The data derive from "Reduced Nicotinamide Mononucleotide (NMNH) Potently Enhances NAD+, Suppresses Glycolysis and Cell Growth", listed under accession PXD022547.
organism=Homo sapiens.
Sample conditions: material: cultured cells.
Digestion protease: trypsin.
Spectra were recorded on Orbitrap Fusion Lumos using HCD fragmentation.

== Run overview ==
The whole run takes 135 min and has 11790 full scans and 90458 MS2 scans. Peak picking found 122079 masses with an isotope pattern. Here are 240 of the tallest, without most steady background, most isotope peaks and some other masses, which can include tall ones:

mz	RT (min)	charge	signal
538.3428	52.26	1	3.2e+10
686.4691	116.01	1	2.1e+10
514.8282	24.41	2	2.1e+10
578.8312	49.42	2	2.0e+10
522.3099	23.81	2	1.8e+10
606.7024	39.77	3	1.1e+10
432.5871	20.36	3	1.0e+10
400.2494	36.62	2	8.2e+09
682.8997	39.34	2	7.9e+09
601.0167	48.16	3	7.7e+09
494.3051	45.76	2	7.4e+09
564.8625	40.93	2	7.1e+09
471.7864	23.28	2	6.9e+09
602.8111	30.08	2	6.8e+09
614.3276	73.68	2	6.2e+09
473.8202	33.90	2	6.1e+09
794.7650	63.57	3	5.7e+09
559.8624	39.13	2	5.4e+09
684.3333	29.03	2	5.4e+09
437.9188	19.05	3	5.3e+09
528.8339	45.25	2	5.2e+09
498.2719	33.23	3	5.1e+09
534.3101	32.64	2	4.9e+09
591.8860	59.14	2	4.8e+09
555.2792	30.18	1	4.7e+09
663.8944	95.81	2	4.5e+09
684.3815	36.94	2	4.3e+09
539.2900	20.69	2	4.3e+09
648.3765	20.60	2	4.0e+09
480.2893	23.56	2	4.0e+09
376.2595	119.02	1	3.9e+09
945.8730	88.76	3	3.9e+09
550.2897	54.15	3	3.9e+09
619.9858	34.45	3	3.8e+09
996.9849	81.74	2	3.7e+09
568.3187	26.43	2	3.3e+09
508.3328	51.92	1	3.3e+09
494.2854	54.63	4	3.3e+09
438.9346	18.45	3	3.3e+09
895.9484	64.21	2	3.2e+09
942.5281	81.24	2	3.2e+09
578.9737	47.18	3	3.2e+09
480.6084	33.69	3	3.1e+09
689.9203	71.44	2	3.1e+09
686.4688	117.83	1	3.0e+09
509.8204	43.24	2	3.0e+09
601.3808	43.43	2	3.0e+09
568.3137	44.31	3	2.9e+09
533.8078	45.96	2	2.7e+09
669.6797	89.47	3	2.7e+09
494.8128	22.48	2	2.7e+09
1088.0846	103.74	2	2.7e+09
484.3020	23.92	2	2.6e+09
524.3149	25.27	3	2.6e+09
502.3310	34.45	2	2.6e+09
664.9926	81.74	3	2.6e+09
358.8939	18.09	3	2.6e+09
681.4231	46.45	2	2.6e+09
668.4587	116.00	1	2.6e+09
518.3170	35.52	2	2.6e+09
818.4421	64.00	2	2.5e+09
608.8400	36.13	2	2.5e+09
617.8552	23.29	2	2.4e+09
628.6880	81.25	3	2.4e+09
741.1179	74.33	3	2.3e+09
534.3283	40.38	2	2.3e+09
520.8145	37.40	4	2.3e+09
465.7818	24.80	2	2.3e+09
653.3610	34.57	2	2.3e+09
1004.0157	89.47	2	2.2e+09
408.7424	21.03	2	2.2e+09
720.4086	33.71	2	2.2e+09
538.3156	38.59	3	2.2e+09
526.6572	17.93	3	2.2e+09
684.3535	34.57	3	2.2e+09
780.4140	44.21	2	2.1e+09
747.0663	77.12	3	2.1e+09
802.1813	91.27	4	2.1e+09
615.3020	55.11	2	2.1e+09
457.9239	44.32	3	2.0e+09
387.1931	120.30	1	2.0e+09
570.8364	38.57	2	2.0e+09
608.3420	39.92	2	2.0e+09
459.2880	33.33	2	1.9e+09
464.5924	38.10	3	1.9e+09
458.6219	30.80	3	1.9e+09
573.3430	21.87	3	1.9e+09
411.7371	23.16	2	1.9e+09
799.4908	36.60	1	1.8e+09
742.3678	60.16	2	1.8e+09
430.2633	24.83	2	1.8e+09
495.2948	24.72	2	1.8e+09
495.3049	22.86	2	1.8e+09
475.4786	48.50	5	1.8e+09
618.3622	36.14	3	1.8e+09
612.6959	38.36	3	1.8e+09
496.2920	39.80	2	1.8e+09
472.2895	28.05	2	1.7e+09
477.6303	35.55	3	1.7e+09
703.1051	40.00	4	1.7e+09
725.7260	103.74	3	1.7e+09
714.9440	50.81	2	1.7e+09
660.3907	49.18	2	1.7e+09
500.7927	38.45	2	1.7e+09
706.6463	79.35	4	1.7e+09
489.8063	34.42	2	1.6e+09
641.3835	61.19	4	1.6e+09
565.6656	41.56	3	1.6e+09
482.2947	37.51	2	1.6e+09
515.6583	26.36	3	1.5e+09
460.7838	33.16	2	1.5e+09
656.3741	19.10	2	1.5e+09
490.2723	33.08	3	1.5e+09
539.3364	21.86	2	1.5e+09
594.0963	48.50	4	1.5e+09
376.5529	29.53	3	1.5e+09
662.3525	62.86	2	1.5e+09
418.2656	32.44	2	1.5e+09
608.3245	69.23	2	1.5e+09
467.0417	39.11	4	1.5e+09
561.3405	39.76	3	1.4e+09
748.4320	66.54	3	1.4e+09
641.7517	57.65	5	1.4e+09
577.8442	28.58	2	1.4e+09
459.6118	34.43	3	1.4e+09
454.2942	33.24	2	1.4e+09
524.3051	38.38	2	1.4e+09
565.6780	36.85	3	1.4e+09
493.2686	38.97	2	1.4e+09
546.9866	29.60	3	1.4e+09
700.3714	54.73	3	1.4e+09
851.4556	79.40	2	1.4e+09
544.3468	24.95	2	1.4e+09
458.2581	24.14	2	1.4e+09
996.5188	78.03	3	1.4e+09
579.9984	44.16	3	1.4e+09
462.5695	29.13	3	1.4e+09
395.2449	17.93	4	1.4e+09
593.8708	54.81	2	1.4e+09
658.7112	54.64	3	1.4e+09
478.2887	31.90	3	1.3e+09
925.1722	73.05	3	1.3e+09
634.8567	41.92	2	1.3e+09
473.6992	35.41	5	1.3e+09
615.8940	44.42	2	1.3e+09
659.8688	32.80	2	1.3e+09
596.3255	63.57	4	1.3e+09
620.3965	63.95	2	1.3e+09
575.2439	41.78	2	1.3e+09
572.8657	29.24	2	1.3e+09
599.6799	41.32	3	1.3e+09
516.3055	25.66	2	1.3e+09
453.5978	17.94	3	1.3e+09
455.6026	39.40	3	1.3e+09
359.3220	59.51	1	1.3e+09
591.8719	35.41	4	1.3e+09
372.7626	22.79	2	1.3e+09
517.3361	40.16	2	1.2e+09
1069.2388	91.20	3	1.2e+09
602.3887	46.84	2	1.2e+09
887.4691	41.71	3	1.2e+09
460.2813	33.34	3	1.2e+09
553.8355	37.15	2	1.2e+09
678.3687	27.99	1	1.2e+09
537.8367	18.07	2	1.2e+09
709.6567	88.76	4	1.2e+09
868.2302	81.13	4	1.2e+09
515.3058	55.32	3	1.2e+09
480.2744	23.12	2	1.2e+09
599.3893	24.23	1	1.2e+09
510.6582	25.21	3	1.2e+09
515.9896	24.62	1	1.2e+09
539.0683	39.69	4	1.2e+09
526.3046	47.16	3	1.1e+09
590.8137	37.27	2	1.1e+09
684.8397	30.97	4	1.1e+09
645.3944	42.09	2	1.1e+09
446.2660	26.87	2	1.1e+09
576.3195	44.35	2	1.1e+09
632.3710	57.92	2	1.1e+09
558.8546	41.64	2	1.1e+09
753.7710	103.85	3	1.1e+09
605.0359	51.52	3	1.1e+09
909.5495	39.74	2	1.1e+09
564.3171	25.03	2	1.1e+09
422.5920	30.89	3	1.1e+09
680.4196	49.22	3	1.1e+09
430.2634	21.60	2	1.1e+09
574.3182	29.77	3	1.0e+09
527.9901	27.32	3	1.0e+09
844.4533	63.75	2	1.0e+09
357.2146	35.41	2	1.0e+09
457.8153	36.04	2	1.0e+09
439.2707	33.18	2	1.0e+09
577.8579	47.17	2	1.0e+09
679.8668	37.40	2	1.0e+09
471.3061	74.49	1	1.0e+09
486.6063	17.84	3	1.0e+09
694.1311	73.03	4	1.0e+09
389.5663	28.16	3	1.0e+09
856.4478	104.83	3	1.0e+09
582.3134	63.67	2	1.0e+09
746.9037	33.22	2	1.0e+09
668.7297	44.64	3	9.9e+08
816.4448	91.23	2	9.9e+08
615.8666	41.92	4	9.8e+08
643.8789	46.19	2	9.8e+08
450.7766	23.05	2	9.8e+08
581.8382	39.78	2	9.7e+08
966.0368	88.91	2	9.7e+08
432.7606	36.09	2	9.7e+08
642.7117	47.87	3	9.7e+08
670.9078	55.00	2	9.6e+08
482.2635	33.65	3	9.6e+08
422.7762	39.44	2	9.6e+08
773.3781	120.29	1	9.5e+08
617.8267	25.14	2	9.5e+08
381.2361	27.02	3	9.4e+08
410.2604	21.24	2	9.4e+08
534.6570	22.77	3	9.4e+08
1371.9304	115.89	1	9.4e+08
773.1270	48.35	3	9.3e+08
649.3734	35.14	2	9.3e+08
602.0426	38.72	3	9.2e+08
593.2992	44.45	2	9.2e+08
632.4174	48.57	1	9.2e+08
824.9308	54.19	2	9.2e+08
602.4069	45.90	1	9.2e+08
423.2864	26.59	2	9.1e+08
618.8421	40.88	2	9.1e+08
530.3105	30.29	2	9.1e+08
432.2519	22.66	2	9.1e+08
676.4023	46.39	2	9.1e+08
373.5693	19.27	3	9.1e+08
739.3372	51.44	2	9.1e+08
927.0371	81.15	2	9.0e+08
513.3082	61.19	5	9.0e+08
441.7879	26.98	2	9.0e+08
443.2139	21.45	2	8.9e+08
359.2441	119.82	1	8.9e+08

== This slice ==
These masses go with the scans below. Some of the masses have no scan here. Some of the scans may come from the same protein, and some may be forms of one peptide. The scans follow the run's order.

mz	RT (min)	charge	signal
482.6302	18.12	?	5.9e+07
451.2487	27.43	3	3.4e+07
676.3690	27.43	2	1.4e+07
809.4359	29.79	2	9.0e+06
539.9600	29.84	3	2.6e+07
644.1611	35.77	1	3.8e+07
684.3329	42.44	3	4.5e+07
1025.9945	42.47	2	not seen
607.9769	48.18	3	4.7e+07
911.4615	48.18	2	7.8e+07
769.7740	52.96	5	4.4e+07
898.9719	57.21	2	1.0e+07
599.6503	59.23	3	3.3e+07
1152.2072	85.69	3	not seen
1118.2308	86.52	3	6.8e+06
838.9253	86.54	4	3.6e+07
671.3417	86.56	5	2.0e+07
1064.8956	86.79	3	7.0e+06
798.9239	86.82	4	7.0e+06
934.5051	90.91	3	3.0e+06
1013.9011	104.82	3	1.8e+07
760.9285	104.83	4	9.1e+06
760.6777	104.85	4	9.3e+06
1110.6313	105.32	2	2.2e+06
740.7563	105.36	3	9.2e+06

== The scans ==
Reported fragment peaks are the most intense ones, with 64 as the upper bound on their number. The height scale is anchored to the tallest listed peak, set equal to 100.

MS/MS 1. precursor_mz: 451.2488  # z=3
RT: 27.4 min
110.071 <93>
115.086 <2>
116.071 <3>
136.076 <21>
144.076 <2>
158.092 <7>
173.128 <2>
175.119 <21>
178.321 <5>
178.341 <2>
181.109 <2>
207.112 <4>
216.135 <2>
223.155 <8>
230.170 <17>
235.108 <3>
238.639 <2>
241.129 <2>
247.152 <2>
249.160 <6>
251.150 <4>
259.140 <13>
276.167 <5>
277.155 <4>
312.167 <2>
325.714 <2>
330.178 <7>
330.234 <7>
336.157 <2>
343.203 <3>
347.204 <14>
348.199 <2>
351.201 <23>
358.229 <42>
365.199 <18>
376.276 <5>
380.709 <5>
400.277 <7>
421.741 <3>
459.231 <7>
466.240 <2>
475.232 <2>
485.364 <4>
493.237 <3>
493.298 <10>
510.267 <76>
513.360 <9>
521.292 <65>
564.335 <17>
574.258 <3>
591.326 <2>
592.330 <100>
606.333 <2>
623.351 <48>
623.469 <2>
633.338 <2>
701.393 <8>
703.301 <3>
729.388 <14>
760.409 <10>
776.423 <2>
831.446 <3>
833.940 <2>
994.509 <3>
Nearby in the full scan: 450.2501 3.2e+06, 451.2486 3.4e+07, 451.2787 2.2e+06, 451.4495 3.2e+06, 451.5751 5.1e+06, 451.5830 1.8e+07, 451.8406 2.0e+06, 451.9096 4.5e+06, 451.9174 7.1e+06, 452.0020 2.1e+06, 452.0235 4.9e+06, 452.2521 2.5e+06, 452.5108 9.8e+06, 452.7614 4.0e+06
Fragment ions:
- 110.071: H immonium
- 136.076: Y immonium
- 158.092: y_1-NH3
- 175.119: y_1
- 207.112: internal YA-CO
- 223.155: internal HI-CO
- 230.170: intact tag
- 235.108: internal YA
- 249.160: internal IY-CO
- 251.150: internal HI
- 259.140: y_2-NH3
- 276.167: y_2
- 277.155: internal IY
- 330.178: y_3-NH3
- 330.234: a_1
- 336.157: internal YAT
- 347.204: y_3
- 358.229: b_1
- 365.199: b_4++
- 380.709: y_6++
- 421.741: b_5++
- 493.237: y_4-NH3
- 493.298: a_2
- 510.267: y_4
- 521.292: b_2
- 564.335: a_3
- 592.330: b_3
- 623.351: y_5
- 701.393: a_4
- 729.388: b_4
- 760.409: y_6
- 831.446: y_7
- 994.509: y_8
Best hit: (tmt)-QYAHIYATR, probability 0.99
Protein: DNA polymerase delta subunit 2 (POLD2, P49005)

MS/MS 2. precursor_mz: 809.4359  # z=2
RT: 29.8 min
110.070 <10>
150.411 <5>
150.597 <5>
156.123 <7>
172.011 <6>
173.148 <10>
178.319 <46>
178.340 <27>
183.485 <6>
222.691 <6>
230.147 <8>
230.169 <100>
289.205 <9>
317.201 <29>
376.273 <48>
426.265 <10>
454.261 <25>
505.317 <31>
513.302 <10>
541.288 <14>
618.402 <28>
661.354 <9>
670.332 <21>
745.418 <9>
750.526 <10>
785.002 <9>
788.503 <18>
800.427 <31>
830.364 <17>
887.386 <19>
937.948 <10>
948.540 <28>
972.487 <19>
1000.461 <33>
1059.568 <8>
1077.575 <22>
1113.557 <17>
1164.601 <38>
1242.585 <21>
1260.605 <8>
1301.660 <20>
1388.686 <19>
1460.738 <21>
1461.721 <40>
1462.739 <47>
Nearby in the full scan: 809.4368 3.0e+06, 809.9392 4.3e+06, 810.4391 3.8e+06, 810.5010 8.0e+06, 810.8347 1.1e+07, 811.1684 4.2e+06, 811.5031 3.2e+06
Fragment ions:
- 110.070: H immonium
- 230.169: intact tag
- 289.205: a_1
- 317.201: b_1
- 376.273: y_1
- 426.265: a_2
- 454.261: b_2
- 505.317: y_2
- 513.302: a_3
- 541.288: b_3
- 618.402: y_3
- 670.332: b_4
- 788.503: y_5
- 800.427: p-H2O++
- 830.364: b_5
- 887.386: b_6
- 948.540: y_6
- 1000.461: b_7
- 1059.568: y_7-H2O
- 1077.575: y_7
- 1113.557: b_8
- 1164.601: y_8
- 1242.585: b_9
- 1301.660: y_9
Best hit: (tmt)-SHSEC(cam)GIIEK(tmt), probability 0.99
Protein: Probable ATP-dependent RNA helicase DDX20 (DDX20, Q9UHI6)

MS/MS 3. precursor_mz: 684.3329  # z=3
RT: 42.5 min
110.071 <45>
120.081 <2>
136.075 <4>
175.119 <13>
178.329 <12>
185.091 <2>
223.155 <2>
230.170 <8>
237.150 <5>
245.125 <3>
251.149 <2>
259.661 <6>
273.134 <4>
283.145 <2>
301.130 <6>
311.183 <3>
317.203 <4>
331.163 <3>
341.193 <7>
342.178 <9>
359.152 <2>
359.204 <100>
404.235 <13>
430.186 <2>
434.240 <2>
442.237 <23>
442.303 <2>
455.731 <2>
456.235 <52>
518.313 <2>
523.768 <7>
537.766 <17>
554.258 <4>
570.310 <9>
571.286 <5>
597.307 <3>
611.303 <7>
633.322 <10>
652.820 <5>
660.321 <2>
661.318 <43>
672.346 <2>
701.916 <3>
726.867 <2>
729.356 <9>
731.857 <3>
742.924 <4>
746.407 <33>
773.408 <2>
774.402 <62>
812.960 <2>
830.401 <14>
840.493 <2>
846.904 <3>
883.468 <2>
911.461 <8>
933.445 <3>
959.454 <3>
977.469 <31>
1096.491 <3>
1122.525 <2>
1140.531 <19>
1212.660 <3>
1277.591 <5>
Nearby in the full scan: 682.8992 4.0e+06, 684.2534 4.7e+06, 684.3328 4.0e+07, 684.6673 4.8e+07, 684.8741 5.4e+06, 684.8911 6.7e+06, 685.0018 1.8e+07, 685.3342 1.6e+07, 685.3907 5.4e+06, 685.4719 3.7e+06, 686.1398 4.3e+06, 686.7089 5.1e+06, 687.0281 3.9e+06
Fragment ions:
- 110.071: H immonium
- 120.081: F immonium
- 136.075: Y immonium
- 175.119: y_1
- 185.091: internal SP
- 223.155: internal IH-CO
- 230.170: intact tag
- 245.125: y_2-NH3
- 251.149: internal IH
- 273.134: internal HY-CO
- 301.130: internal HY
- 317.203: b_1
- 341.193: y_3-H2O
- 342.178: y_3-NH3
- 359.204: y_3
- 404.235: b_2
- 456.235: b_6++
- 537.766: b_7++
- 554.258: y_5-NH3
- 571.286: y_5
- 611.303: b_8++
- 633.322: a_4
- 652.820: b_9-H2O++
- 661.318: b_4
- 729.356: y_7
- 731.857: b_11-H2O++
- 746.407: a_5
- 774.402: b_5
- 830.401: y_8
- 846.904: b_13++
- 883.468: a_6
- 911.461: b_6
- 959.454: y_9-H2O
- 977.469: y_9
- 1122.525: y_10-H2O
- 1140.531: y_10
- 1277.591: y_11
Best hit: (tmt)-SSPC(cam)IHYFTGTPDPSR, probability 0.99
Protein: Secernin-1 (SCRN1, Q12765)

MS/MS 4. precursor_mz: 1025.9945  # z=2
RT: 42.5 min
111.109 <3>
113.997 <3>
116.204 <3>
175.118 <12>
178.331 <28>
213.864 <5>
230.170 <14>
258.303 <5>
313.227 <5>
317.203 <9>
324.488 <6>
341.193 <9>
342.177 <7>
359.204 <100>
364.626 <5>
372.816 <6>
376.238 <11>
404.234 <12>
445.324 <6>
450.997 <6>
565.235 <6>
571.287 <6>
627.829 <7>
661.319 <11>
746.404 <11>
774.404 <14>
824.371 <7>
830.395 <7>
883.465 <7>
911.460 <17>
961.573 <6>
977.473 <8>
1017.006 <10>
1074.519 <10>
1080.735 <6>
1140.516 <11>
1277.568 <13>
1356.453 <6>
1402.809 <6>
Same neutral mass as scan 3, in a different charge state and at about the same time. The peaks in common include scan 3's b_6, y_1, y_3, y_5, y_8, y_9, y_10 and y_11.
Fragment ions:
- 175.118: y_1
- 230.170: intact tag
- 317.203: b_1
- 341.193: y_3-H2O
- 342.177: y_3-NH3
- 359.204: y_3
- 376.238: a_2
- 404.234: b_2
- 571.287: y_5
- 661.319: b_4
- 746.404: a_5
- 774.404: b_5
- 824.371: y_14++
- 830.395: y_8
- 883.465: a_6
- 911.460: b_6
- 977.473: y_9
- 1017.006: p-H2O++
- 1074.519: b_7
- 1140.516: y_10
- 1277.568: y_11
Best hit: (tmt)-SSPC(cam)IHYFTGTPDPSR, probability 0.99
Protein: Secernin-1 (SCRN1, Q12765)

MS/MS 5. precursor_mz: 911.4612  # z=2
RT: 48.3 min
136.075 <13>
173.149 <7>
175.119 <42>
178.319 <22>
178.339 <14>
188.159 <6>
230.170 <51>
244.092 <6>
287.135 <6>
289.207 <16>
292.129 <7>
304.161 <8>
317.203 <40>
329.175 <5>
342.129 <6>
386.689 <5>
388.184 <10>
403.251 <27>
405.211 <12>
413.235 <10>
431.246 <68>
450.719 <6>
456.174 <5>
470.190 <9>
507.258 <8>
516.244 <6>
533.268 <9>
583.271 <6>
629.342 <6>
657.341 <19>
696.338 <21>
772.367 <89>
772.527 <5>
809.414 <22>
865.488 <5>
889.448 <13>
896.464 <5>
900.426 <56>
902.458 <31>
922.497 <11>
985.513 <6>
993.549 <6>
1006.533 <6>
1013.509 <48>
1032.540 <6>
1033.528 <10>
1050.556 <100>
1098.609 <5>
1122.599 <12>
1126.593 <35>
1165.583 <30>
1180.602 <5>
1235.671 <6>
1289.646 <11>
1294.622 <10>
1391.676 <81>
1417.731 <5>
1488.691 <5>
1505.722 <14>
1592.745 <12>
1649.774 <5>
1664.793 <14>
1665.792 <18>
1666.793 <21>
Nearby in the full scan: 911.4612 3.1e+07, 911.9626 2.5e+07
Fragment ions:
- 136.075: Y immonium
- 175.119: y_1
- 230.170: intact tag
- 244.092: internal DQ
- 287.135: y_2-NH3
- 289.207: a_1
- 292.129: internal YQ
- 304.161: y_2
- 317.203: b_1
- 342.129: internal PED
- 388.184: y_3-NH3
- 403.251: a_2
- 405.211: y_3
- 413.235: b_2-H2O
- 431.246: b_2
- 456.174: internal NPED
- 470.190: internal PEDQ
- 516.244: y_4-NH3
- 533.268: y_4
- 583.271: internal PEDQI
- 629.342: a_4
- 657.341: b_4
- 772.367: b_5
- 809.414: y_6
- 900.426: b_6
- 902.458: p-H2O++
- 922.497: y_7
- 985.513: a_7
- 1013.509: b_7
- 1032.540: y_8-H2O
- 1033.528: y_8-NH3
- 1050.556: y_8
- 1126.593: b_8
- 1165.583: y_9
- 1289.646: b_9
- 1294.622: y_10
- 1391.676: y_11
- 1488.691: y_12-NH3
- 1505.722: y_12
Best hit: (tmt)-SNPEDQILYQTER, probability 0.99
Protein: Malectin (MLEC, Q14165)

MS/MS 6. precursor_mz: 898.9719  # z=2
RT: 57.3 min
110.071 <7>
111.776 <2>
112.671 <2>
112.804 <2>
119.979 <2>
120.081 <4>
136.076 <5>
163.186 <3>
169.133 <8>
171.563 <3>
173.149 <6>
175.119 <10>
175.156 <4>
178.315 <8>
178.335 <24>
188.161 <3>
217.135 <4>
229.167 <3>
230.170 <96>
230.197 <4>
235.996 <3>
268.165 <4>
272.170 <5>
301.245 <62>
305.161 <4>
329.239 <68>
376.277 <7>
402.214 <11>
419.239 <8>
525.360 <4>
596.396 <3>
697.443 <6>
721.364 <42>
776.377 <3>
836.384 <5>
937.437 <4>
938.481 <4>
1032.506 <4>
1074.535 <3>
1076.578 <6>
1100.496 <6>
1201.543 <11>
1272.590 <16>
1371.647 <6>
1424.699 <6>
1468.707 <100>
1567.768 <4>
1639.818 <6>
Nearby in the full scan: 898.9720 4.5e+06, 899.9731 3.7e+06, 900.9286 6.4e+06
Fragment ions:
- 120.081: F immonium
- 136.076: Y immonium
- 175.119: y_1
- 230.170: intact tag
- 268.165: internal PVA
- 301.245: a_1
- 305.161: y_2-NH3
- 329.239: b_1
- 402.214: y_3-NH3
- 419.239: y_3
- 525.360: b_3
- 596.396: b_4
- 697.443: b_5
- 721.364: y_6
- 836.384: y_7
- 937.437: y_8
- 1076.578: b_8
- 1100.496: y_9
- 1201.543: y_10
- 1272.590: y_11
- 1371.647: y_12
- 1468.707: y_13
Best hit: (tmt)-VPVATYTN(deam)SSQPFR, probability 0.99
Protein: DNA polymerase delta subunit 2 (POLD2, P49005)

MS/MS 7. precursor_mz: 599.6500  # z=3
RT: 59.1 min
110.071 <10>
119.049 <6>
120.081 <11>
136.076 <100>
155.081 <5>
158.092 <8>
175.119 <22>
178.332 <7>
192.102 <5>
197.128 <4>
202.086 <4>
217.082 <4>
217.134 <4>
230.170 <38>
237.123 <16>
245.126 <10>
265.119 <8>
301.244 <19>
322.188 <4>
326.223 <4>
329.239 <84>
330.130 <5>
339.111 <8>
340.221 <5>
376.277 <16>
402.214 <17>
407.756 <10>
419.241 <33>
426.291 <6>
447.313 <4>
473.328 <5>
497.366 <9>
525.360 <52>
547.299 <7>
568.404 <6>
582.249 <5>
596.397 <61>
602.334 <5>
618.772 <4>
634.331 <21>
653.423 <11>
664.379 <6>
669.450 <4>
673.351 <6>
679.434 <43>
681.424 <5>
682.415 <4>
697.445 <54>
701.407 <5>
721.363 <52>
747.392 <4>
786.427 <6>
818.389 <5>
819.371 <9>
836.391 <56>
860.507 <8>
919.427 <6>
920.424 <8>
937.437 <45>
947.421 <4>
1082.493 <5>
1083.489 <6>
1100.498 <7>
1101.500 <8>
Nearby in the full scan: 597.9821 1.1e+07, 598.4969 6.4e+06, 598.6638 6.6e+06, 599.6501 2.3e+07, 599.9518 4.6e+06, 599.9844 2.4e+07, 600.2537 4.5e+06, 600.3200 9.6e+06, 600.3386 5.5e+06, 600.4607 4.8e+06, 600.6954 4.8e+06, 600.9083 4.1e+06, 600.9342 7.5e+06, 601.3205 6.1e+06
Same neutral mass as scan 6, in a different charge state, but 2 min later. The peaks in common include that scan's b_4, b_5, y_1, y_3, y_6, y_7, y_8 and y_9.
Fragment ions:
- 120.081: F immonium
- 136.076: Y immonium
- 158.092: y_1-NH3
- 175.119: y_1
- 197.128: internal PV
- 217.082: internal TN(deam)
- 230.170: intact tag
- 237.123: internal TY-CO
- 265.119: internal TY
- 301.244: a_1
- 322.188: y_2
- 329.239: b_1
- 402.214: y_3-NH3
- 419.241: y_3
- 426.291: b_2
- 497.366: a_3
- 525.360: b_3
- 547.299: y_4
- 568.404: a_4
- 596.397: b_4
- 634.331: y_5
- 669.450: a_5
- 679.434: b_5-H2O
- 697.445: b_5
- 721.363: y_6
- 819.371: y_7-NH3
- 836.391: y_7
- 860.507: b_6
- 919.427: y_8-H2O
- 937.437: y_8
- 1082.493: y_9-H2O
- 1083.489: y_9-H2O isotope
- 1100.498: y_9
- 1101.500: y_9 isotope
Best hit: (tmt)-VPVATYTN(deam)SSQPFR, probability 0.99
Protein: DNA polymerase delta subunit 2 (POLD2, P49005)

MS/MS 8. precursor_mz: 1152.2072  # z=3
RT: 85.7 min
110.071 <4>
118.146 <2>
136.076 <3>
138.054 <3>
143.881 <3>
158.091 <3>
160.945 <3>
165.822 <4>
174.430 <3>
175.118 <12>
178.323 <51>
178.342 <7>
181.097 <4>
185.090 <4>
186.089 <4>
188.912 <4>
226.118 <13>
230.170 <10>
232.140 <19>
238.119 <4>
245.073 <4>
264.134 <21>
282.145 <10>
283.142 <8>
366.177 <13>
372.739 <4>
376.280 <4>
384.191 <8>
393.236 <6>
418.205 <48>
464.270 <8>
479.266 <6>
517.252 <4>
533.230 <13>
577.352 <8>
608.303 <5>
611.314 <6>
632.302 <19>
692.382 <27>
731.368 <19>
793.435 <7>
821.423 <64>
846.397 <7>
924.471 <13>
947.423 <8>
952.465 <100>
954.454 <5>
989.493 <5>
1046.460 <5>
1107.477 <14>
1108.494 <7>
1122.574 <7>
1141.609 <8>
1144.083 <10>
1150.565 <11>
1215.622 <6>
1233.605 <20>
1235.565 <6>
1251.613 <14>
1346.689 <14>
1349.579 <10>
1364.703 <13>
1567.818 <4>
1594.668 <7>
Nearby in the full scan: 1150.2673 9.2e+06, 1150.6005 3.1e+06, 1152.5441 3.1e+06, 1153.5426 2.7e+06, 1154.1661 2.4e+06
Fragment ions:
- 136.076: Y immonium
- 158.091: y_1-NH3
- 175.118: y_1
- 181.097: y_3++
- 186.089: internal QG
- 226.118: internal PQ
- 230.170: intact tag
- 232.140: y_2
- 283.142: internal PQG
- 384.191: internal PQGT
- 393.236: b_1
- 418.205: y_4
- 464.270: b_2
- 533.230: y_5
- 577.352: b_3
- 611.314: internal PQGTIN
- 632.302: y_6
- 692.382: b_4
- 731.368: y_7
- 821.423: b_5
- 846.397: y_8
- 924.471: a_6
- 952.465: b_6
- 1107.477: y_10
- 1122.574: a_8
- 1150.565: b_8
- 1233.605: b_9-H2O
- 1251.613: b_9
- 1346.689: b_10-H2O
- 1349.579: y_12
- 1364.703: b_10
- 1594.668: y_14
Best hit: (tmt)-YALDEMPTTLPQGTINMNQC(cam)TDVVDGEGR, probability 0.99
Protein: Myosin phosphatase Rho-interacting protein (MPRIP, Q6WCQ1)

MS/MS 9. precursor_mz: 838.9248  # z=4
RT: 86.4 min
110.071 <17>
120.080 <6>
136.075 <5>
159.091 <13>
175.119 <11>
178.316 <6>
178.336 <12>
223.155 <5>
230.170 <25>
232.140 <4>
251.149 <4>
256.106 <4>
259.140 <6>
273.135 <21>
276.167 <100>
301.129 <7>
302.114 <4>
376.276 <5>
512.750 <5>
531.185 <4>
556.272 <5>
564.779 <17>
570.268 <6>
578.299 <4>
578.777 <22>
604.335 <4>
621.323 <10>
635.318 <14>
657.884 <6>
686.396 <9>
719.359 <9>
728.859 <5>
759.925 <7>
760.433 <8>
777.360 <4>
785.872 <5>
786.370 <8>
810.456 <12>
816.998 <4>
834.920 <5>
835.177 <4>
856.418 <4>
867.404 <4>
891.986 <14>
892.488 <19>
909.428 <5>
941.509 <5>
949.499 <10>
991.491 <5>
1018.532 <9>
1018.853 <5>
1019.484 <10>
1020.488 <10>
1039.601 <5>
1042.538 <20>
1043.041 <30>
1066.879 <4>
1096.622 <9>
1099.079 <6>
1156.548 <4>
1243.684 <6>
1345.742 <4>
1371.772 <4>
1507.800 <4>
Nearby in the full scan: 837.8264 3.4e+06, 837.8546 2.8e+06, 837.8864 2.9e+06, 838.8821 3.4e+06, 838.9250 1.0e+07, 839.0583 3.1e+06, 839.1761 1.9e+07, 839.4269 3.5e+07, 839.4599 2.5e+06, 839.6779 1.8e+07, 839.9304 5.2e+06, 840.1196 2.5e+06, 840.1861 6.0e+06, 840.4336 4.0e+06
Fragment ions:
- 110.071: H immonium
- 120.080: F immonium
- 136.075: Y immonium
- 159.091: W immonium
- 175.119: y_1
- 223.155: internal HL-CO
- 230.170: intact tag
- 251.149: internal HL
- 259.140: y_2-NH3
- 273.135: a_2
- 276.167: y_2
- 301.129: b_2
- 302.114: internal WD
- 531.185: b_4
- 570.268: b_7-NH3++
- 578.777: b_7++
- 604.335: internal DMK(tmt)
- 635.318: b_8++
- 657.884: y_9++
- 686.396: y_10++
- 719.359: internal DDMK(tmt)
- 759.925: y_11++
- 760.433: y_11++ isotope
- 777.360: b_10-NH3++
- 785.872: b_10++
- 786.370: b_10++ isotope
- 810.456: y_12++
- 867.404: b_11++
- 891.986: y_13++
- 892.488: y_13++ isotope
- 941.509: y_19+++
- 949.499: y_14++
- 991.491: a_6
- 1019.484: b_6
- 1020.488: b_6 isotope
- 1042.538: y_15++
- 1043.041: y_15++ isotope
- 1099.079: y_16++
- 1156.548: b_7
- 1371.772: y_10
Best hit: NWDDMK(tmt)HLWDYTFGPEK(tmt)LNIDTR, probability 0.99
Protein: Actin-related protein 2 (ACTR2, P61160)

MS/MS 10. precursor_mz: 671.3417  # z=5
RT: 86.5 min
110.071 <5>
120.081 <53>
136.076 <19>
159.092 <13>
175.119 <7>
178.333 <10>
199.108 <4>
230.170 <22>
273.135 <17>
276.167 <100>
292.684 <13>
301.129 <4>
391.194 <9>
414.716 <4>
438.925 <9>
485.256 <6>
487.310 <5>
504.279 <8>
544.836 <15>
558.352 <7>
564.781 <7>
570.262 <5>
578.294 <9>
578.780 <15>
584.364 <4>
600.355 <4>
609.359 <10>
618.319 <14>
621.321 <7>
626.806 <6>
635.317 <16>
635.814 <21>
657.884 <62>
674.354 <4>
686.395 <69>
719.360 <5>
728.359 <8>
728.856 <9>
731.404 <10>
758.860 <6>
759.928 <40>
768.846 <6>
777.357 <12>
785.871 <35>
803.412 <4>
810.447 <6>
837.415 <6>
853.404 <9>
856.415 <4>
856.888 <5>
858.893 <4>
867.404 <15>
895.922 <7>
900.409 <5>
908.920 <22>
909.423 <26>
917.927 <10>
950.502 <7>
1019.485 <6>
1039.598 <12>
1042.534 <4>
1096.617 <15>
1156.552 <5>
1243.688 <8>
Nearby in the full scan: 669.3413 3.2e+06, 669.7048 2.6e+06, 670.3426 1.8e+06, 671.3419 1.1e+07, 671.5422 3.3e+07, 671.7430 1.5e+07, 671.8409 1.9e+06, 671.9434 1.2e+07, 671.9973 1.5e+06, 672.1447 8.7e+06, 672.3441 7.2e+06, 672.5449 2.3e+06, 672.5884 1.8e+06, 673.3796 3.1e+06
The same neutral mass as scan 9, at another charge and at about the same time. Shared peaks include that scan's b_11++, y_1, y_2, y_9++, y_10++, y_11++, y_12++ and y_15++.
Fragment ions:
- 110.071: H immonium
- 120.081: F immonium
- 136.076: Y immonium
- 159.092: W immonium
- 175.119: y_1
- 230.170: intact tag
- 273.135: a_2
- 276.167: y_2
- 301.129: b_2
- 391.194: y_3
- 438.925: y_9+++
- 487.310: internal EK(tmt)
- 504.279: y_4
- 544.836: y_7++
- 570.262: b_7-NH3++
- 578.780: b_7++
- 584.364: internal PEK(tmt)
- 600.355: y_8-H2O++
- 609.359: y_8++
- 618.319: y_5
- 626.806: b_8-NH3++
- 635.317: b_8++
- 635.814: b_8++ isotope
- 657.884: y_9++
- 686.395: y_10++
- 719.360: internal DDMK(tmt)
- 728.359: b_9++
- 728.856: b_9++ isotope
- 731.404: y_6
- 759.928: y_11++
- 777.357: b_10-NH3++
- 785.871: b_10++
- 810.447: y_12++
- 858.893: b_11-NH3++
- 867.404: b_11++
- 908.920: b_12-H2O++
- 909.423: b_12-H2O++ isotope
- 917.927: b_12++
- 1019.485: b_6
- 1042.534: y_15++
- 1156.552: b_7
Best hit: NWDDMK(tmt)HLWDYTFGPEK(tmt)LNIDTR, probability 0.99
Protein: Actin-related protein 2 (ACTR2, P61160)

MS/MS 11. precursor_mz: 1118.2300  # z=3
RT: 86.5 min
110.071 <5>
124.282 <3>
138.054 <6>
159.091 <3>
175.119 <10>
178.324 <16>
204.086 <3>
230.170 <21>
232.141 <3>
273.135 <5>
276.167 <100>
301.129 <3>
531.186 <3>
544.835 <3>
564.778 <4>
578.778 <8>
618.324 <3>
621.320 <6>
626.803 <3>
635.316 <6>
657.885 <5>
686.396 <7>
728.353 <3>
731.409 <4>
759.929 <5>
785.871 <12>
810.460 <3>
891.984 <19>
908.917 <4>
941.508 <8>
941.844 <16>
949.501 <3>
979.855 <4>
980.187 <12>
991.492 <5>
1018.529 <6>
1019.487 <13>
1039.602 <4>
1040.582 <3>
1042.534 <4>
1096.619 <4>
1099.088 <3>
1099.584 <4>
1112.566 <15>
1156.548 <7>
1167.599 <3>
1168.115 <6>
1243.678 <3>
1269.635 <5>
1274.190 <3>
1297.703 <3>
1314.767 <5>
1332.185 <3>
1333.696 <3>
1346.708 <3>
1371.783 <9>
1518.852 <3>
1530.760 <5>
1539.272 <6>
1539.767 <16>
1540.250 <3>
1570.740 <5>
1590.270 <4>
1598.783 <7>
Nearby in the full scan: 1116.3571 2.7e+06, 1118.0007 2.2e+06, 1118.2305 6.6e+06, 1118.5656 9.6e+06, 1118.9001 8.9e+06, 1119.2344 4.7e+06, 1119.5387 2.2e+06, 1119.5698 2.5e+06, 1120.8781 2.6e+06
Same neutral mass as scan 9, in a different charge state and at about the same time. Recurring here: that scan's y_10, y_10++, y_11++, y_12++, y_13++, y_14++, y_15++ and y_16++.
Fragment ions:
- 110.071: H immonium
- 159.091: W immonium
- 175.119: y_1
- 230.170: intact tag
- 273.135: a_2
- 276.167: y_2
- 301.129: b_2
- 531.186: b_4
- 544.835: y_7++
- 578.778: b_7++
- 618.324: y_5
- 626.803: b_8-NH3++
- 635.316: b_8++
- 657.885: y_9++
- 686.396: y_10++
- 728.353: b_9++
- 731.409: y_6
- 759.929: y_11++
- 785.871: b_10++
- 810.460: y_12++
- 891.984: y_13++
- 908.917: b_12-H2O++
- 949.501: y_14++
- 979.855: y_20+++
- 980.187: y_20+++ isotope
- 991.492: a_6
- 1019.487: b_6
- 1042.534: y_15++
- 1099.088: y_16++
- 1099.584: y_16++ isotope
- 1112.566: p-NH3+++
- 1156.548: b_7
- 1167.599: y_17++
- 1269.635: b_8
- 1314.767: y_9
- 1371.783: y_10
- 1518.852: y_11
- 1530.760: b_21-NH3++
- 1539.272: b_21++
- 1539.767: b_21++ isotope
- 1570.740: b_10
Best hit: NWDDMK(tmt)HLWDYTFGPEK(tmt)LNIDTR, probability 0.99
Protein: Actin-related protein 2 (ACTR2, P61160)

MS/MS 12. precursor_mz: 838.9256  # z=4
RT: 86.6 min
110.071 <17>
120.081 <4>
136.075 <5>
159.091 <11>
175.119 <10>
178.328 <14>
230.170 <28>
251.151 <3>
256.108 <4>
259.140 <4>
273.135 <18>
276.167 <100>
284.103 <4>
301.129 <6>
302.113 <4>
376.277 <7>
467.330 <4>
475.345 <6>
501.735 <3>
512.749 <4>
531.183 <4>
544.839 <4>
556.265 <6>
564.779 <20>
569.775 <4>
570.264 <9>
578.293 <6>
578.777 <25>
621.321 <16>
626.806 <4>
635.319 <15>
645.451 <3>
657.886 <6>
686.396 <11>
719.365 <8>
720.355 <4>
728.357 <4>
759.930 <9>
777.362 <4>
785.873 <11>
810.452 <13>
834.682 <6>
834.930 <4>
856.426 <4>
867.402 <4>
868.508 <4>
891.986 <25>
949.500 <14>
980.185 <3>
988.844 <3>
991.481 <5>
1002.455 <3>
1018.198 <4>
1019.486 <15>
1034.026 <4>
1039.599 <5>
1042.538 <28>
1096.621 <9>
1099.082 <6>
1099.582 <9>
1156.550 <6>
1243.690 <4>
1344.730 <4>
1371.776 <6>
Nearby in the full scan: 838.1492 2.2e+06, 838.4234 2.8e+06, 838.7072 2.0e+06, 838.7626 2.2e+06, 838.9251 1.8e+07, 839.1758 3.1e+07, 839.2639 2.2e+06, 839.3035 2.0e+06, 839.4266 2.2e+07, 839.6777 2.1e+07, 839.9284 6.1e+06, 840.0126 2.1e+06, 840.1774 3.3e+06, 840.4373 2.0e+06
The same neutral mass as scan 10, in a different charge state and at about the same time. The peaks in common include scan 10's y_1, y_2, y_7++, y_9++, y_10++, y_11++, y_12++ and y_15++.
Fragment ions:
- 110.071: H immonium
- 120.081: F immonium
- 136.075: Y immonium
- 159.091: W immonium
- 175.119: y_1
- 230.170: intact tag
- 251.151: internal HL
- 259.140: y_2-NH3
- 273.135: a_2
- 276.167: y_2
- 284.103: b_2-NH3
- 301.129: b_2
- 302.113: internal WD
- 501.735: b_6-NH3++
- 531.183: b_4
- 544.839: y_7++
- 569.775: b_7-H2O++
- 570.264: b_7-NH3++
- 578.777: b_7++
- 626.806: b_8-NH3++
- 635.319: b_8++
- 657.886: y_9++
- 686.396: y_10++
- 719.365: internal DDMK(tmt)
- 728.357: b_9++
- 759.930: y_11++
- 777.362: b_10-NH3++
- 785.873: b_10++
- 810.452: y_12++
- 834.682: p-NH3++++
- 834.930: p-NH3++++ isotope
- 867.402: b_11++
- 891.986: y_13++
- 949.500: y_14++
- 1002.455: b_6-NH3
- 1018.198: y_21+++
- 1019.486: b_6
- 1034.026: y_15-NH3++
- 1042.538: y_15++
- 1099.082: y_16++
- 1099.582: y_16++ isotope
- 1156.550: b_7
- 1371.776: y_10
Best hit: NWDDMK(tmt)HLWDYTFGPEK(tmt)LNIDTR, probability 0.99
Protein: Actin-related protein 2 (ACTR2, P61160)

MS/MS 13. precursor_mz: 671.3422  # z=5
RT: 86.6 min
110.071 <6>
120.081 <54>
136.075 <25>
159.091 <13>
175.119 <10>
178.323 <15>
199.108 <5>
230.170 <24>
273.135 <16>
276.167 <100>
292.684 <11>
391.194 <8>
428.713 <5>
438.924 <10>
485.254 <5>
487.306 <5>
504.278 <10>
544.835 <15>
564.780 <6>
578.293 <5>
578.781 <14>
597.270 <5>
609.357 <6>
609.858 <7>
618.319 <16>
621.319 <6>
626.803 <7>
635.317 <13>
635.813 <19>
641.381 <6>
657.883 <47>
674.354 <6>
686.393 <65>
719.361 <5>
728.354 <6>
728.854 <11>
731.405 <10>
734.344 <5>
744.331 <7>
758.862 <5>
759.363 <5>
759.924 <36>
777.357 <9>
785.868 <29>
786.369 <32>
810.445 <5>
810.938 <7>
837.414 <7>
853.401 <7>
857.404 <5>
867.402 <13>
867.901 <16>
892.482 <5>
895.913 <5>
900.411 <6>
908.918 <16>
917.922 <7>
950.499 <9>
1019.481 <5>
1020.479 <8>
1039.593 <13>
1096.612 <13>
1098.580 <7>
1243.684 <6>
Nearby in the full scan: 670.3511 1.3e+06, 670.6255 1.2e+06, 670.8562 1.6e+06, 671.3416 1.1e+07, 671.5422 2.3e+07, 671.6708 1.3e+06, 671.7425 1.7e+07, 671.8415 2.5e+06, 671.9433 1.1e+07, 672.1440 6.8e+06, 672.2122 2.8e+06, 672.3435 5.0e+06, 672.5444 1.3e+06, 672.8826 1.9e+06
Same neutral mass as scan 12, in a different charge state and at about the same time. Shared peaks include scan 12's b_11++, y_1, y_2, y_7++, y_9++, y_10++, y_11++ and y_12++.
Fragment ions:
- 110.071: H immonium
- 120.081: F immonium
- 136.075: Y immonium
- 159.091: W immonium
- 175.119: y_1
- 230.170: intact tag
- 273.135: a_2
- 276.167: y_2
- 391.194: y_3
- 438.924: y_9+++
- 487.306: internal EK(tmt)
- 504.278: y_4
- 544.835: y_7++
- 609.357: y_8++
- 609.858: y_8++ isotope
- 618.319: y_5
- 626.803: b_8-NH3++
- 635.317: b_8++
- 635.813: b_8++ isotope
- 641.381: internal GPEK(tmt)
- 657.883: y_9++
- 686.393: y_10++
- 719.361: internal DDMK(tmt)
- 728.354: b_9++
- 731.405: y_6
- 759.924: y_11++
- 777.357: b_10-NH3++
- 785.868: b_10++
- 786.369: b_10++ isotope
- 810.445: y_12++
- 867.402: b_11++
- 867.901: b_11++ isotope
- 908.918: b_12-H2O++
- 917.922: b_12++
- 1019.481: b_6
Best hit: NWDDMK(tmt)HLWDYTFGPEK(tmt)LNIDTR, probability 0.99
Protein: Actin-related protein 2 (ACTR2, P61160)

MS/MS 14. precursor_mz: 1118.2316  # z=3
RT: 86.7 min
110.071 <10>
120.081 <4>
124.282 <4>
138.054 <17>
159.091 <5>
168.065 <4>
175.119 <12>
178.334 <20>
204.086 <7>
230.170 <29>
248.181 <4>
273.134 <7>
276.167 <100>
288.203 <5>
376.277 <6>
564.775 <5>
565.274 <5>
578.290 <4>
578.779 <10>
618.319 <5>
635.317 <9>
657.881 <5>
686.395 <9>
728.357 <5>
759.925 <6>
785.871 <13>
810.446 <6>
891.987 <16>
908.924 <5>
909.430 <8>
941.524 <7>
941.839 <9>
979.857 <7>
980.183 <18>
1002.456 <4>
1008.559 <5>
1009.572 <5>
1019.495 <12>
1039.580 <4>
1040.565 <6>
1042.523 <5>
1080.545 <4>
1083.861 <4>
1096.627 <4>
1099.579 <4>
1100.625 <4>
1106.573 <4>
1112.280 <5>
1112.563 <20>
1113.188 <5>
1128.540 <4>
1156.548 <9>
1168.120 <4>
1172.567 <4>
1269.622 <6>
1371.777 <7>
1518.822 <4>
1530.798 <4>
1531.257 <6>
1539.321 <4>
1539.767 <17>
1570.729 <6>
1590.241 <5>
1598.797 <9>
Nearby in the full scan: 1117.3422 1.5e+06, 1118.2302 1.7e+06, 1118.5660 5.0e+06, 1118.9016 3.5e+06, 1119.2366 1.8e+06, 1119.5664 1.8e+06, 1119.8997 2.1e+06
Same neutral mass as scan 12, at another charge and at about the same time. The peaks in common include scan 12's y_2, y_9++, y_10, y_10++, y_11++, y_12++, y_13++ and y_15++.
Fragment ions:
- 110.071: H immonium
- 120.081: F immonium
- 159.091: W immonium
- 175.119: y_1
- 230.170: intact tag
- 273.134: a_2
- 276.167: y_2
- 578.779: b_7++
- 618.319: y_5
- 635.317: b_8++
- 657.881: y_9++
- 686.395: y_10++
- 728.357: b_9++
- 759.925: y_11++
- 785.871: b_10++
- 810.446: y_12++
- 891.987: y_13++
- 908.924: b_12-H2O++
- 909.430: b_12-H2O++ isotope
- 1002.456: b_6-NH3
- 1019.495: b_6
- 1042.523: y_15++
- 1112.563: p-NH3+++
- 1128.540: a_7
- 1156.548: b_7
- 1269.622: b_8
- 1371.777: y_10
- 1518.822: y_11
- 1570.729: b_10
Best hit: NWDDMK(tmt)HLWDYTFGPEK(tmt)LNIDTR, probability 0.99
Protein: Actin-related protein 2 (ACTR2, P61160)

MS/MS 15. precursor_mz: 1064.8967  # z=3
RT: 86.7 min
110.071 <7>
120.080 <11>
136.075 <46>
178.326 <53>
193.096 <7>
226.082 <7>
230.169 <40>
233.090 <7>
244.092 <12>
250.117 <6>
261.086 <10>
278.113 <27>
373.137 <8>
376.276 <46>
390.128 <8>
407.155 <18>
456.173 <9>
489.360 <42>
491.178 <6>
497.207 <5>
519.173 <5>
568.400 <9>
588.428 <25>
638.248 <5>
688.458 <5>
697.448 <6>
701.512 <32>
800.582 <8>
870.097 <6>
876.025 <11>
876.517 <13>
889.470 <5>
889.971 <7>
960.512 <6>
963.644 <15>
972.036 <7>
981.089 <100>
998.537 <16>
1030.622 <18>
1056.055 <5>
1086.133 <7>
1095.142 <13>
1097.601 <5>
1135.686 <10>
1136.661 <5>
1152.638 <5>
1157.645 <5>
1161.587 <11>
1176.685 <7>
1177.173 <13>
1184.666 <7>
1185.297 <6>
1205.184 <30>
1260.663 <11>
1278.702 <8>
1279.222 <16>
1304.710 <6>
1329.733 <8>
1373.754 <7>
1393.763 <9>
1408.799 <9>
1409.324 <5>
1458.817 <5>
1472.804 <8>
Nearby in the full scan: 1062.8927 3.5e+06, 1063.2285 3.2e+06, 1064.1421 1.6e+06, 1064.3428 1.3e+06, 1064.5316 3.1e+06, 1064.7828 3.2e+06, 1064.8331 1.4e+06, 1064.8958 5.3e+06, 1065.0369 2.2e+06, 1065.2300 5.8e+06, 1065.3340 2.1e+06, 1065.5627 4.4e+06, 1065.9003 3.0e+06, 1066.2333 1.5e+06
Fragment ions:
- 120.080: F immonium
- 136.075: Y immonium
- 226.082: internal NE-H2O
- 230.169: intact tag
- 244.092: internal NE
- 250.117: a_2
- 261.086: b_2-NH3
- 278.113: b_2
- 373.137: internal NEE
- 376.276: y_1
- 390.128: b_3-NH3
- 407.155: b_3
- 489.360: y_2
- 519.173: b_4-NH3
- 568.400: internal PIK(tmt)
- 588.428: y_3
- 697.448: internal PIK(tmt)E
- 701.512: y_4
- 800.582: y_5
- 876.025: y_11++
- 963.644: y_6
- 981.089: y_13++
- 1030.622: y_14++
- 1086.133: y_15-H2O++
- 1095.142: y_15++
- 1135.686: y_8
- 1176.685: y_16++
- 1205.184: y_17++
- 1393.763: y_10
Best hit: YNEETFGYEVPIK(tmt)EEGDYVLVLK(tmt), probability 0.99
Protein: Malectin (MLEC, Q14165)

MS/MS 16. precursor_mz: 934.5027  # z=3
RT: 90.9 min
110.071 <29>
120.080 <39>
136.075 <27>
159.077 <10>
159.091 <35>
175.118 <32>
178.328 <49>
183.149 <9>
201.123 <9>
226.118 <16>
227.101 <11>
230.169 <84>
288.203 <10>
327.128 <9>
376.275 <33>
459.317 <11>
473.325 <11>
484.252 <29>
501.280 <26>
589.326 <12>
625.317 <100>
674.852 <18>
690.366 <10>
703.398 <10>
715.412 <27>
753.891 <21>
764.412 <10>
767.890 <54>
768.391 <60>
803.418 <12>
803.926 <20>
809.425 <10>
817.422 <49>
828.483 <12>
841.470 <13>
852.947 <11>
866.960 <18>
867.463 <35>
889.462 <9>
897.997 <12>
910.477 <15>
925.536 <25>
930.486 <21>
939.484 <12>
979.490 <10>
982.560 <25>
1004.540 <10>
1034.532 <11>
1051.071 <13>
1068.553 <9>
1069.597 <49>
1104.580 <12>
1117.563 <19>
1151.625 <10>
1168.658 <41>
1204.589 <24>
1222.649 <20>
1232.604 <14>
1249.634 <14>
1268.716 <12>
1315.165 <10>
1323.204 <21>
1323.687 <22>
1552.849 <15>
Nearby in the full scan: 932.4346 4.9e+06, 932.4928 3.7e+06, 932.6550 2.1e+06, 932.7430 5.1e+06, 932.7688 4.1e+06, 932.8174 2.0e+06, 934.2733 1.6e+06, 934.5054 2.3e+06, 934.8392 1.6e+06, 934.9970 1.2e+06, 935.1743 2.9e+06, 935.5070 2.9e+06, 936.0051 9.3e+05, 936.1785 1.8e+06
Fragment ions:
- 120.080: F immonium
- 159.091: W immonium
- 175.118: y_1
- 226.118: internal PQ
- 230.169: intact tag
- 484.252: y_4-NH3
- 501.280: y_4
- 625.317: b_8++
- 674.852: b_9++
- 715.412: y_6
- 767.890: b_10++
- 768.391: b_10++ isotope
- 817.422: b_11++
- 828.483: y_7
- 841.470: b_5-NH3
- 866.960: b_12++
- 867.463: b_12++ isotope
- 910.477: b_13++
- 925.536: y_8
- 930.486: b_14-NH3++
- 982.560: y_9
- 1069.597: y_10
- 1117.563: b_7-NH3
- 1151.625: y_11-NH3
- 1168.658: y_11
- 1232.604: b_8-NH3
- 1249.634: b_8
Best hit: (tmt)-ELTERFEDVWVVSGPLTLPQTR, probability 0.99
Protein: Nuclease EXOG, mitochondrial (EXOG, Q9Y2C4)

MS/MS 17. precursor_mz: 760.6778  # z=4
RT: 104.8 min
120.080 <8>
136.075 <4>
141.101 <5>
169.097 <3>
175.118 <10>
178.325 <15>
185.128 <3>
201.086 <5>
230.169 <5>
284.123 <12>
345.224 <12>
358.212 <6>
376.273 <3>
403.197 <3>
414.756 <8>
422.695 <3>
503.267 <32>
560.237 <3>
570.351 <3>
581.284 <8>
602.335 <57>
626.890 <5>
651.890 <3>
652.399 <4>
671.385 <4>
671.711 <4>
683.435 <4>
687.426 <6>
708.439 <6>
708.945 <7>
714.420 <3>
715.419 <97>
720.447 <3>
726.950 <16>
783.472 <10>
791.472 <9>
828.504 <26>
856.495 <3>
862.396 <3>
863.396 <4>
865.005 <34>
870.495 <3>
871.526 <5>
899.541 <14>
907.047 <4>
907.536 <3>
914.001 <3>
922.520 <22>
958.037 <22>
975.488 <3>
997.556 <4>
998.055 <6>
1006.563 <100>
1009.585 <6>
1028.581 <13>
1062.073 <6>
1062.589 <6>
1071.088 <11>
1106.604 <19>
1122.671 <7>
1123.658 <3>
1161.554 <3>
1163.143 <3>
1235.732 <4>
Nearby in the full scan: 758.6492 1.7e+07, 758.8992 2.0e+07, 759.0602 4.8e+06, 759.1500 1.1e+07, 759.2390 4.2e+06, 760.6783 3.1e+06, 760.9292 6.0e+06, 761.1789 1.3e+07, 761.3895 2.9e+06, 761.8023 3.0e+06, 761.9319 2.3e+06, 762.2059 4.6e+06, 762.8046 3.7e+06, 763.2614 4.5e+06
Fragment ions:
- 120.080: F immonium
- 141.101: internal PA-CO
- 169.097: internal PA
- 175.118: y_1
- 185.128: internal LA
- 201.086: internal AE
- 230.169: intact tag
- 284.123: internal PAD
- 345.224: y_3
- 503.267: b_3
- 560.237: internal PADFE
- 570.351: y_10++
- 602.335: b_4
- 626.890: y_11++
- 683.435: y_12++
- 687.426: a_5
- 715.419: b_5
- 726.950: y_13++
- 783.472: y_7
- 791.472: y_14++
- 828.504: b_6
- 856.495: y_15-NH3++
- 865.005: y_15++
- 899.541: b_7
- 914.001: y_16-NH3++
- 922.520: y_16++
- 958.037: y_17++
- 997.556: y_18-H2O++
- 998.055: y_18-NH3++
- 1006.563: y_18++
- 1009.585: y_9-NH3
- 1028.581: b_8
- 1062.073: y_19-H2O++
- 1071.088: y_19++
- 1106.604: y_20++
- 1122.671: y_10-NH3
- 1163.143: y_21++
Best hit: (tmt)-TGDVLLAEPADFESLLLSRPVLEGLR, probability 0.99
Protein: Probable ATP-dependent RNA helicase DDX20 (DDX20, Q9UHI6)

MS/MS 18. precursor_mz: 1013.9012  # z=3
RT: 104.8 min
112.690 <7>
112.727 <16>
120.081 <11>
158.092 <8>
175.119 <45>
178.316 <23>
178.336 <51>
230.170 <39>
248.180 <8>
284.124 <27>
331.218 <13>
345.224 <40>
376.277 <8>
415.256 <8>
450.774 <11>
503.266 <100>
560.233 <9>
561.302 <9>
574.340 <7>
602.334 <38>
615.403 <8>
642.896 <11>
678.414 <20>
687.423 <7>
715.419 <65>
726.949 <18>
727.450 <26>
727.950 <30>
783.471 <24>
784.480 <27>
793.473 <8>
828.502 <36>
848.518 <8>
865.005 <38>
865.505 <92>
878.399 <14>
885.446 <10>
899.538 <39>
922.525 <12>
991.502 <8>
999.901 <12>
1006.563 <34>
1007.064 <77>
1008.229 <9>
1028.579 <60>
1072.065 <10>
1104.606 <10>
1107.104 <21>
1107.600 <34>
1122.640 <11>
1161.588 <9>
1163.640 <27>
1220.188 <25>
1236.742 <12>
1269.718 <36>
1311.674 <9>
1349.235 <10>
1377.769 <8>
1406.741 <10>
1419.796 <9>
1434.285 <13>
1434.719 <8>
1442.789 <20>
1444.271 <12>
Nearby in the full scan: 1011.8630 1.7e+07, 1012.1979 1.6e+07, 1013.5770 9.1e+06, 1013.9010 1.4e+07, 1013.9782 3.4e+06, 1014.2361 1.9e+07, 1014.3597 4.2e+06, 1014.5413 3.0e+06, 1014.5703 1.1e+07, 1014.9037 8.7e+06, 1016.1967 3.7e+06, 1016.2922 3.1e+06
Same neutral mass as scan 17, at another charge and at about the same time. Shared peaks include that scan's b_8, y_1, y_3, y_7, y_13++, y_15++, y_16++ and y_18++.
Fragment ions:
- 120.081: F immonium
- 158.092: y_1-NH3
- 175.119: y_1
- 230.170: intact tag
- 284.124: internal PAD
- 331.218: b_1
- 345.224: y_3
- 503.266: b_3
- 560.233: internal PADFE
- 574.340: a_4
- 602.334: b_4
- 687.423: a_5
- 715.419: b_5
- 726.949: y_13++
- 727.450: y_13++ isotope
- 727.950: y_13++ 2nd isotope
- 783.471: y_7
- 828.502: b_6
- 865.005: y_15++
- 899.538: b_7
- 922.525: y_16++
- 1006.563: y_18++
- 1007.064: y_18++ isotope
- 1008.229: p-NH3+++
- 1028.579: b_8
Best hit: (tmt)-TGDVLLAEPADFESLLLSRPVLEGLR, probability 0.99
Protein: Probable ATP-dependent RNA helicase DDX20 (DDX20, Q9UHI6)

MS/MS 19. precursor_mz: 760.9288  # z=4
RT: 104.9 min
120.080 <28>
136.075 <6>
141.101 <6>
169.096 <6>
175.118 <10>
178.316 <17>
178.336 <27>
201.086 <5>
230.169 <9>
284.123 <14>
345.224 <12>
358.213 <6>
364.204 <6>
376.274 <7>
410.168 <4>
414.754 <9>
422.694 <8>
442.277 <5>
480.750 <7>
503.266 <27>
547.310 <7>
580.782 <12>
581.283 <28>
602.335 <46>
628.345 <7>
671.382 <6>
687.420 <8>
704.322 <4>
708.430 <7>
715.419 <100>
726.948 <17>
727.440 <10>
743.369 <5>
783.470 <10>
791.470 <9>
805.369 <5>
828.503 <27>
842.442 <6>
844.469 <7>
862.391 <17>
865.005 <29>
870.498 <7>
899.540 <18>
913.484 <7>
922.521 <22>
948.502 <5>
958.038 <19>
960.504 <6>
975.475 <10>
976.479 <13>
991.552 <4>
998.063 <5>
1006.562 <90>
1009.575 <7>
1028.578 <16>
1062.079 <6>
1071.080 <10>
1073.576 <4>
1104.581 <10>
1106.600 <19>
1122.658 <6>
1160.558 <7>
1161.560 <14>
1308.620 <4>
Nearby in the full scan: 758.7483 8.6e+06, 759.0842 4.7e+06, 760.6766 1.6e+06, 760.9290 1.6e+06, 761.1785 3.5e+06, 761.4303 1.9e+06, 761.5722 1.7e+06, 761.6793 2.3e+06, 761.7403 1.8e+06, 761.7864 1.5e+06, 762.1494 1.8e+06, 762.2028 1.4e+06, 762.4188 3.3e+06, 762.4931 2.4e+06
Fragment ions:
- 120.080: F immonium
- 141.101: internal PA-CO
- 169.096: internal PA
- 175.118: y_1
- 201.086: internal AE
- 230.169: intact tag
- 284.123: internal PAD
- 345.224: y_3
- 503.266: b_3
- 602.335: b_4
- 671.382: y_18+++
- 687.420: a_5
- 715.419: b_5
- 726.948: y_13++
- 783.470: y_7
- 791.470: y_14++
- 828.503: b_6
- 865.005: y_15++
- 899.540: b_7
- 922.521: y_16++
- 958.038: y_17++
- 1006.562: y_18++
- 1009.575: y_9-NH3
- 1028.578: b_8
- 1062.079: y_19-H2O++
- 1071.080: y_19++
- 1106.600: y_20++
- 1122.658: y_10-NH3
Best hit: (tmt)-TGDVLLAEPADFESLLLSRPVLEGLR isolated at M+1, probability 0.99
Protein: Probable ATP-dependent RNA helicase DDX20 (DDX20, Q9UHI6)

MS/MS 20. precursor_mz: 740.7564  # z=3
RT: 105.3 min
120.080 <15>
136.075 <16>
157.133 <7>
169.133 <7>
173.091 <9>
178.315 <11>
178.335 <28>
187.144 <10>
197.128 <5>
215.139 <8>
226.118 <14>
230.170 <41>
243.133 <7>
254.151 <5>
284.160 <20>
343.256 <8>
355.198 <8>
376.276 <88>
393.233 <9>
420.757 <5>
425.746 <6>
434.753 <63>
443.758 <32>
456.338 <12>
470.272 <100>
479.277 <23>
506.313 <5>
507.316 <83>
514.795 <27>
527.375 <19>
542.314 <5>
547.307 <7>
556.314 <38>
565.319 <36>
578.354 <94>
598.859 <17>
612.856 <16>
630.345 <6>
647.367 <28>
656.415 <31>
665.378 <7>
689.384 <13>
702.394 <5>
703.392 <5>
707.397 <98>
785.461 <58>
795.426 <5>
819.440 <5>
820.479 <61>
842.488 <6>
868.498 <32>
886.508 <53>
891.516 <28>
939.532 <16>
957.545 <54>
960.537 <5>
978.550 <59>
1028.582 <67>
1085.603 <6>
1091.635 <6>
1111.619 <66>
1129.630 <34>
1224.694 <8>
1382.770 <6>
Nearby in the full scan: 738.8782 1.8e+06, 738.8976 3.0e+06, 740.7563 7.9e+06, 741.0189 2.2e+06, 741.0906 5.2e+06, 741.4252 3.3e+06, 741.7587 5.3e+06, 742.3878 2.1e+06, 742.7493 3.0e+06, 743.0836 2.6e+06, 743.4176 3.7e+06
Fragment ions:
- 173.091: internal TA
- 187.144: internal TI-CO
- 197.128: internal TI-H2O
- 215.139: internal TI
- 230.170: intact tag
- 243.133: internal IE
- 343.256: b_1
- 376.276: y_1
- 456.338: b_2
- 507.316: y_2
- 527.375: b_3
- 578.354: y_3
- 656.415: b_4
- 689.384: y_4-H2O
- 707.397: y_4
- 785.461: b_5
- 820.479: y_5
- 868.498: b_6-H2O
- 886.508: b_6
- 891.516: y_6
- 939.532: b_7-H2O
- 957.545: b_7
- 960.537: y_7-H2O
- 978.550: y_7
- 1028.582: b_8
- 1091.635: y_8
- 1111.619: b_9-H2O
- 1129.630: b_9
- 1224.694: b_10-H2O
- 1382.770: b_12-H2O
Best hit: (tmt)-LLAEETAATISAIEAMK(tmt), probability 0.99
Protein: Myosin phosphatase Rho-interacting protein (MPRIP, Q6WCQ1)

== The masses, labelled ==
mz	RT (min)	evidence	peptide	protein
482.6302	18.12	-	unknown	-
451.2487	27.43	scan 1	(tmt)-QYAHIYATR	POLD2
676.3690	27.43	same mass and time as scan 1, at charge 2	(tmt)-QYAHIYATR	POLD2
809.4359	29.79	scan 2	(tmt)-SHSEC(cam)GIIEK(tmt)	DDX20
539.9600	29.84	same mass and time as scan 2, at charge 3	(tmt)-SHSEC(cam)GIIEK(tmt)	DDX20
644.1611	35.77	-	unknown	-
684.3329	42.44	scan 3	(tmt)-SSPC(cam)IHYFTGTPDPSR	SCRN1
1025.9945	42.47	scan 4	(tmt)-SSPC(cam)IHYFTGTPDPSR	SCRN1
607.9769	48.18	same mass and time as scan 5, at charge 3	(tmt)-SNPEDQILYQTER	MLEC
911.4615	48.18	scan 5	(tmt)-SNPEDQILYQTER	MLEC
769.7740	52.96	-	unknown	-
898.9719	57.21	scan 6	(tmt)-VPVATYTN(deam)SSQPFR	POLD2
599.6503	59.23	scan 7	(tmt)-VPVATYTN(deam)SSQPFR	POLD2
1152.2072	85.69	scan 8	(tmt)-YALDEMPTTLPQGTINMNQC(cam)TDVVDGEGR	MPRIP
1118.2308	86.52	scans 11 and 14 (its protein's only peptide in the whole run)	NWDDMK(tmt)HLWDYTFGPEK(tmt)LNIDTR	ACTR2 (rests on one peptide)
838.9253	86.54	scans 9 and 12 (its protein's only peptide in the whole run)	NWDDMK(tmt)HLWDYTFGPEK(tmt)LNIDTR	ACTR2 (rests on one peptide)
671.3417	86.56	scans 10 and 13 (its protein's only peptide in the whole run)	NWDDMK(tmt)HLWDYTFGPEK(tmt)LNIDTR	ACTR2 (rests on one peptide)
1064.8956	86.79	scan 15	YNEETFGYEVPIK(tmt)EEGDYVLVLK(tmt)	MLEC
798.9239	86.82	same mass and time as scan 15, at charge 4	YNEETFGYEVPIK(tmt)EEGDYVLVLK(tmt)	MLEC
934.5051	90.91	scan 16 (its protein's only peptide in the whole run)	(tmt)-ELTERFEDVWVVSGPLTLPQTR	EXOG (rests on one peptide)
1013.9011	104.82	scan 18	(tmt)-TGDVLLAEPADFESLLLSRPVLEGLR	DDX20
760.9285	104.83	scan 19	(tmt)-TGDVLLAEPADFESLLLSRPVLEGLR isolated at M+1	DDX20
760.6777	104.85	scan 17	(tmt)-TGDVLLAEPADFESLLLSRPVLEGLR	DDX20
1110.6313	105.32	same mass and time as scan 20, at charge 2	(tmt)-LLAEETAATISAIEAMK(tmt)	MPRIP
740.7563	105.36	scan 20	(tmt)-LLAEETAATISAIEAMK(tmt)	MPRIP

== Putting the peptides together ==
- Scans 1, 6 and 7: 2 peptides of DNA polymerase delta subunit 2 (POLD2, P49005). These scans cover residues 27-40 and 49-57 of its 469 residues.
- Scans 2, 17, 18 and 19: 2 peptides of Probable ATP-dependent RNA helicase DDX20 (DDX20, Q9UHI6). These scans cover residues 53-78 and 520-529 of its 824 residues.
- Scans 5 and 15: 2 peptides of Malectin (MLEC, Q14165). These scans cover residues 91-126 of its 292 residues.
- Scans 8 and 20: 2 peptides of Myosin phosphatase Rho-interacting protein (MPRIP, Q6WCQ1). These scans cover residues 84-112 and 760-776 of its 1025 residues.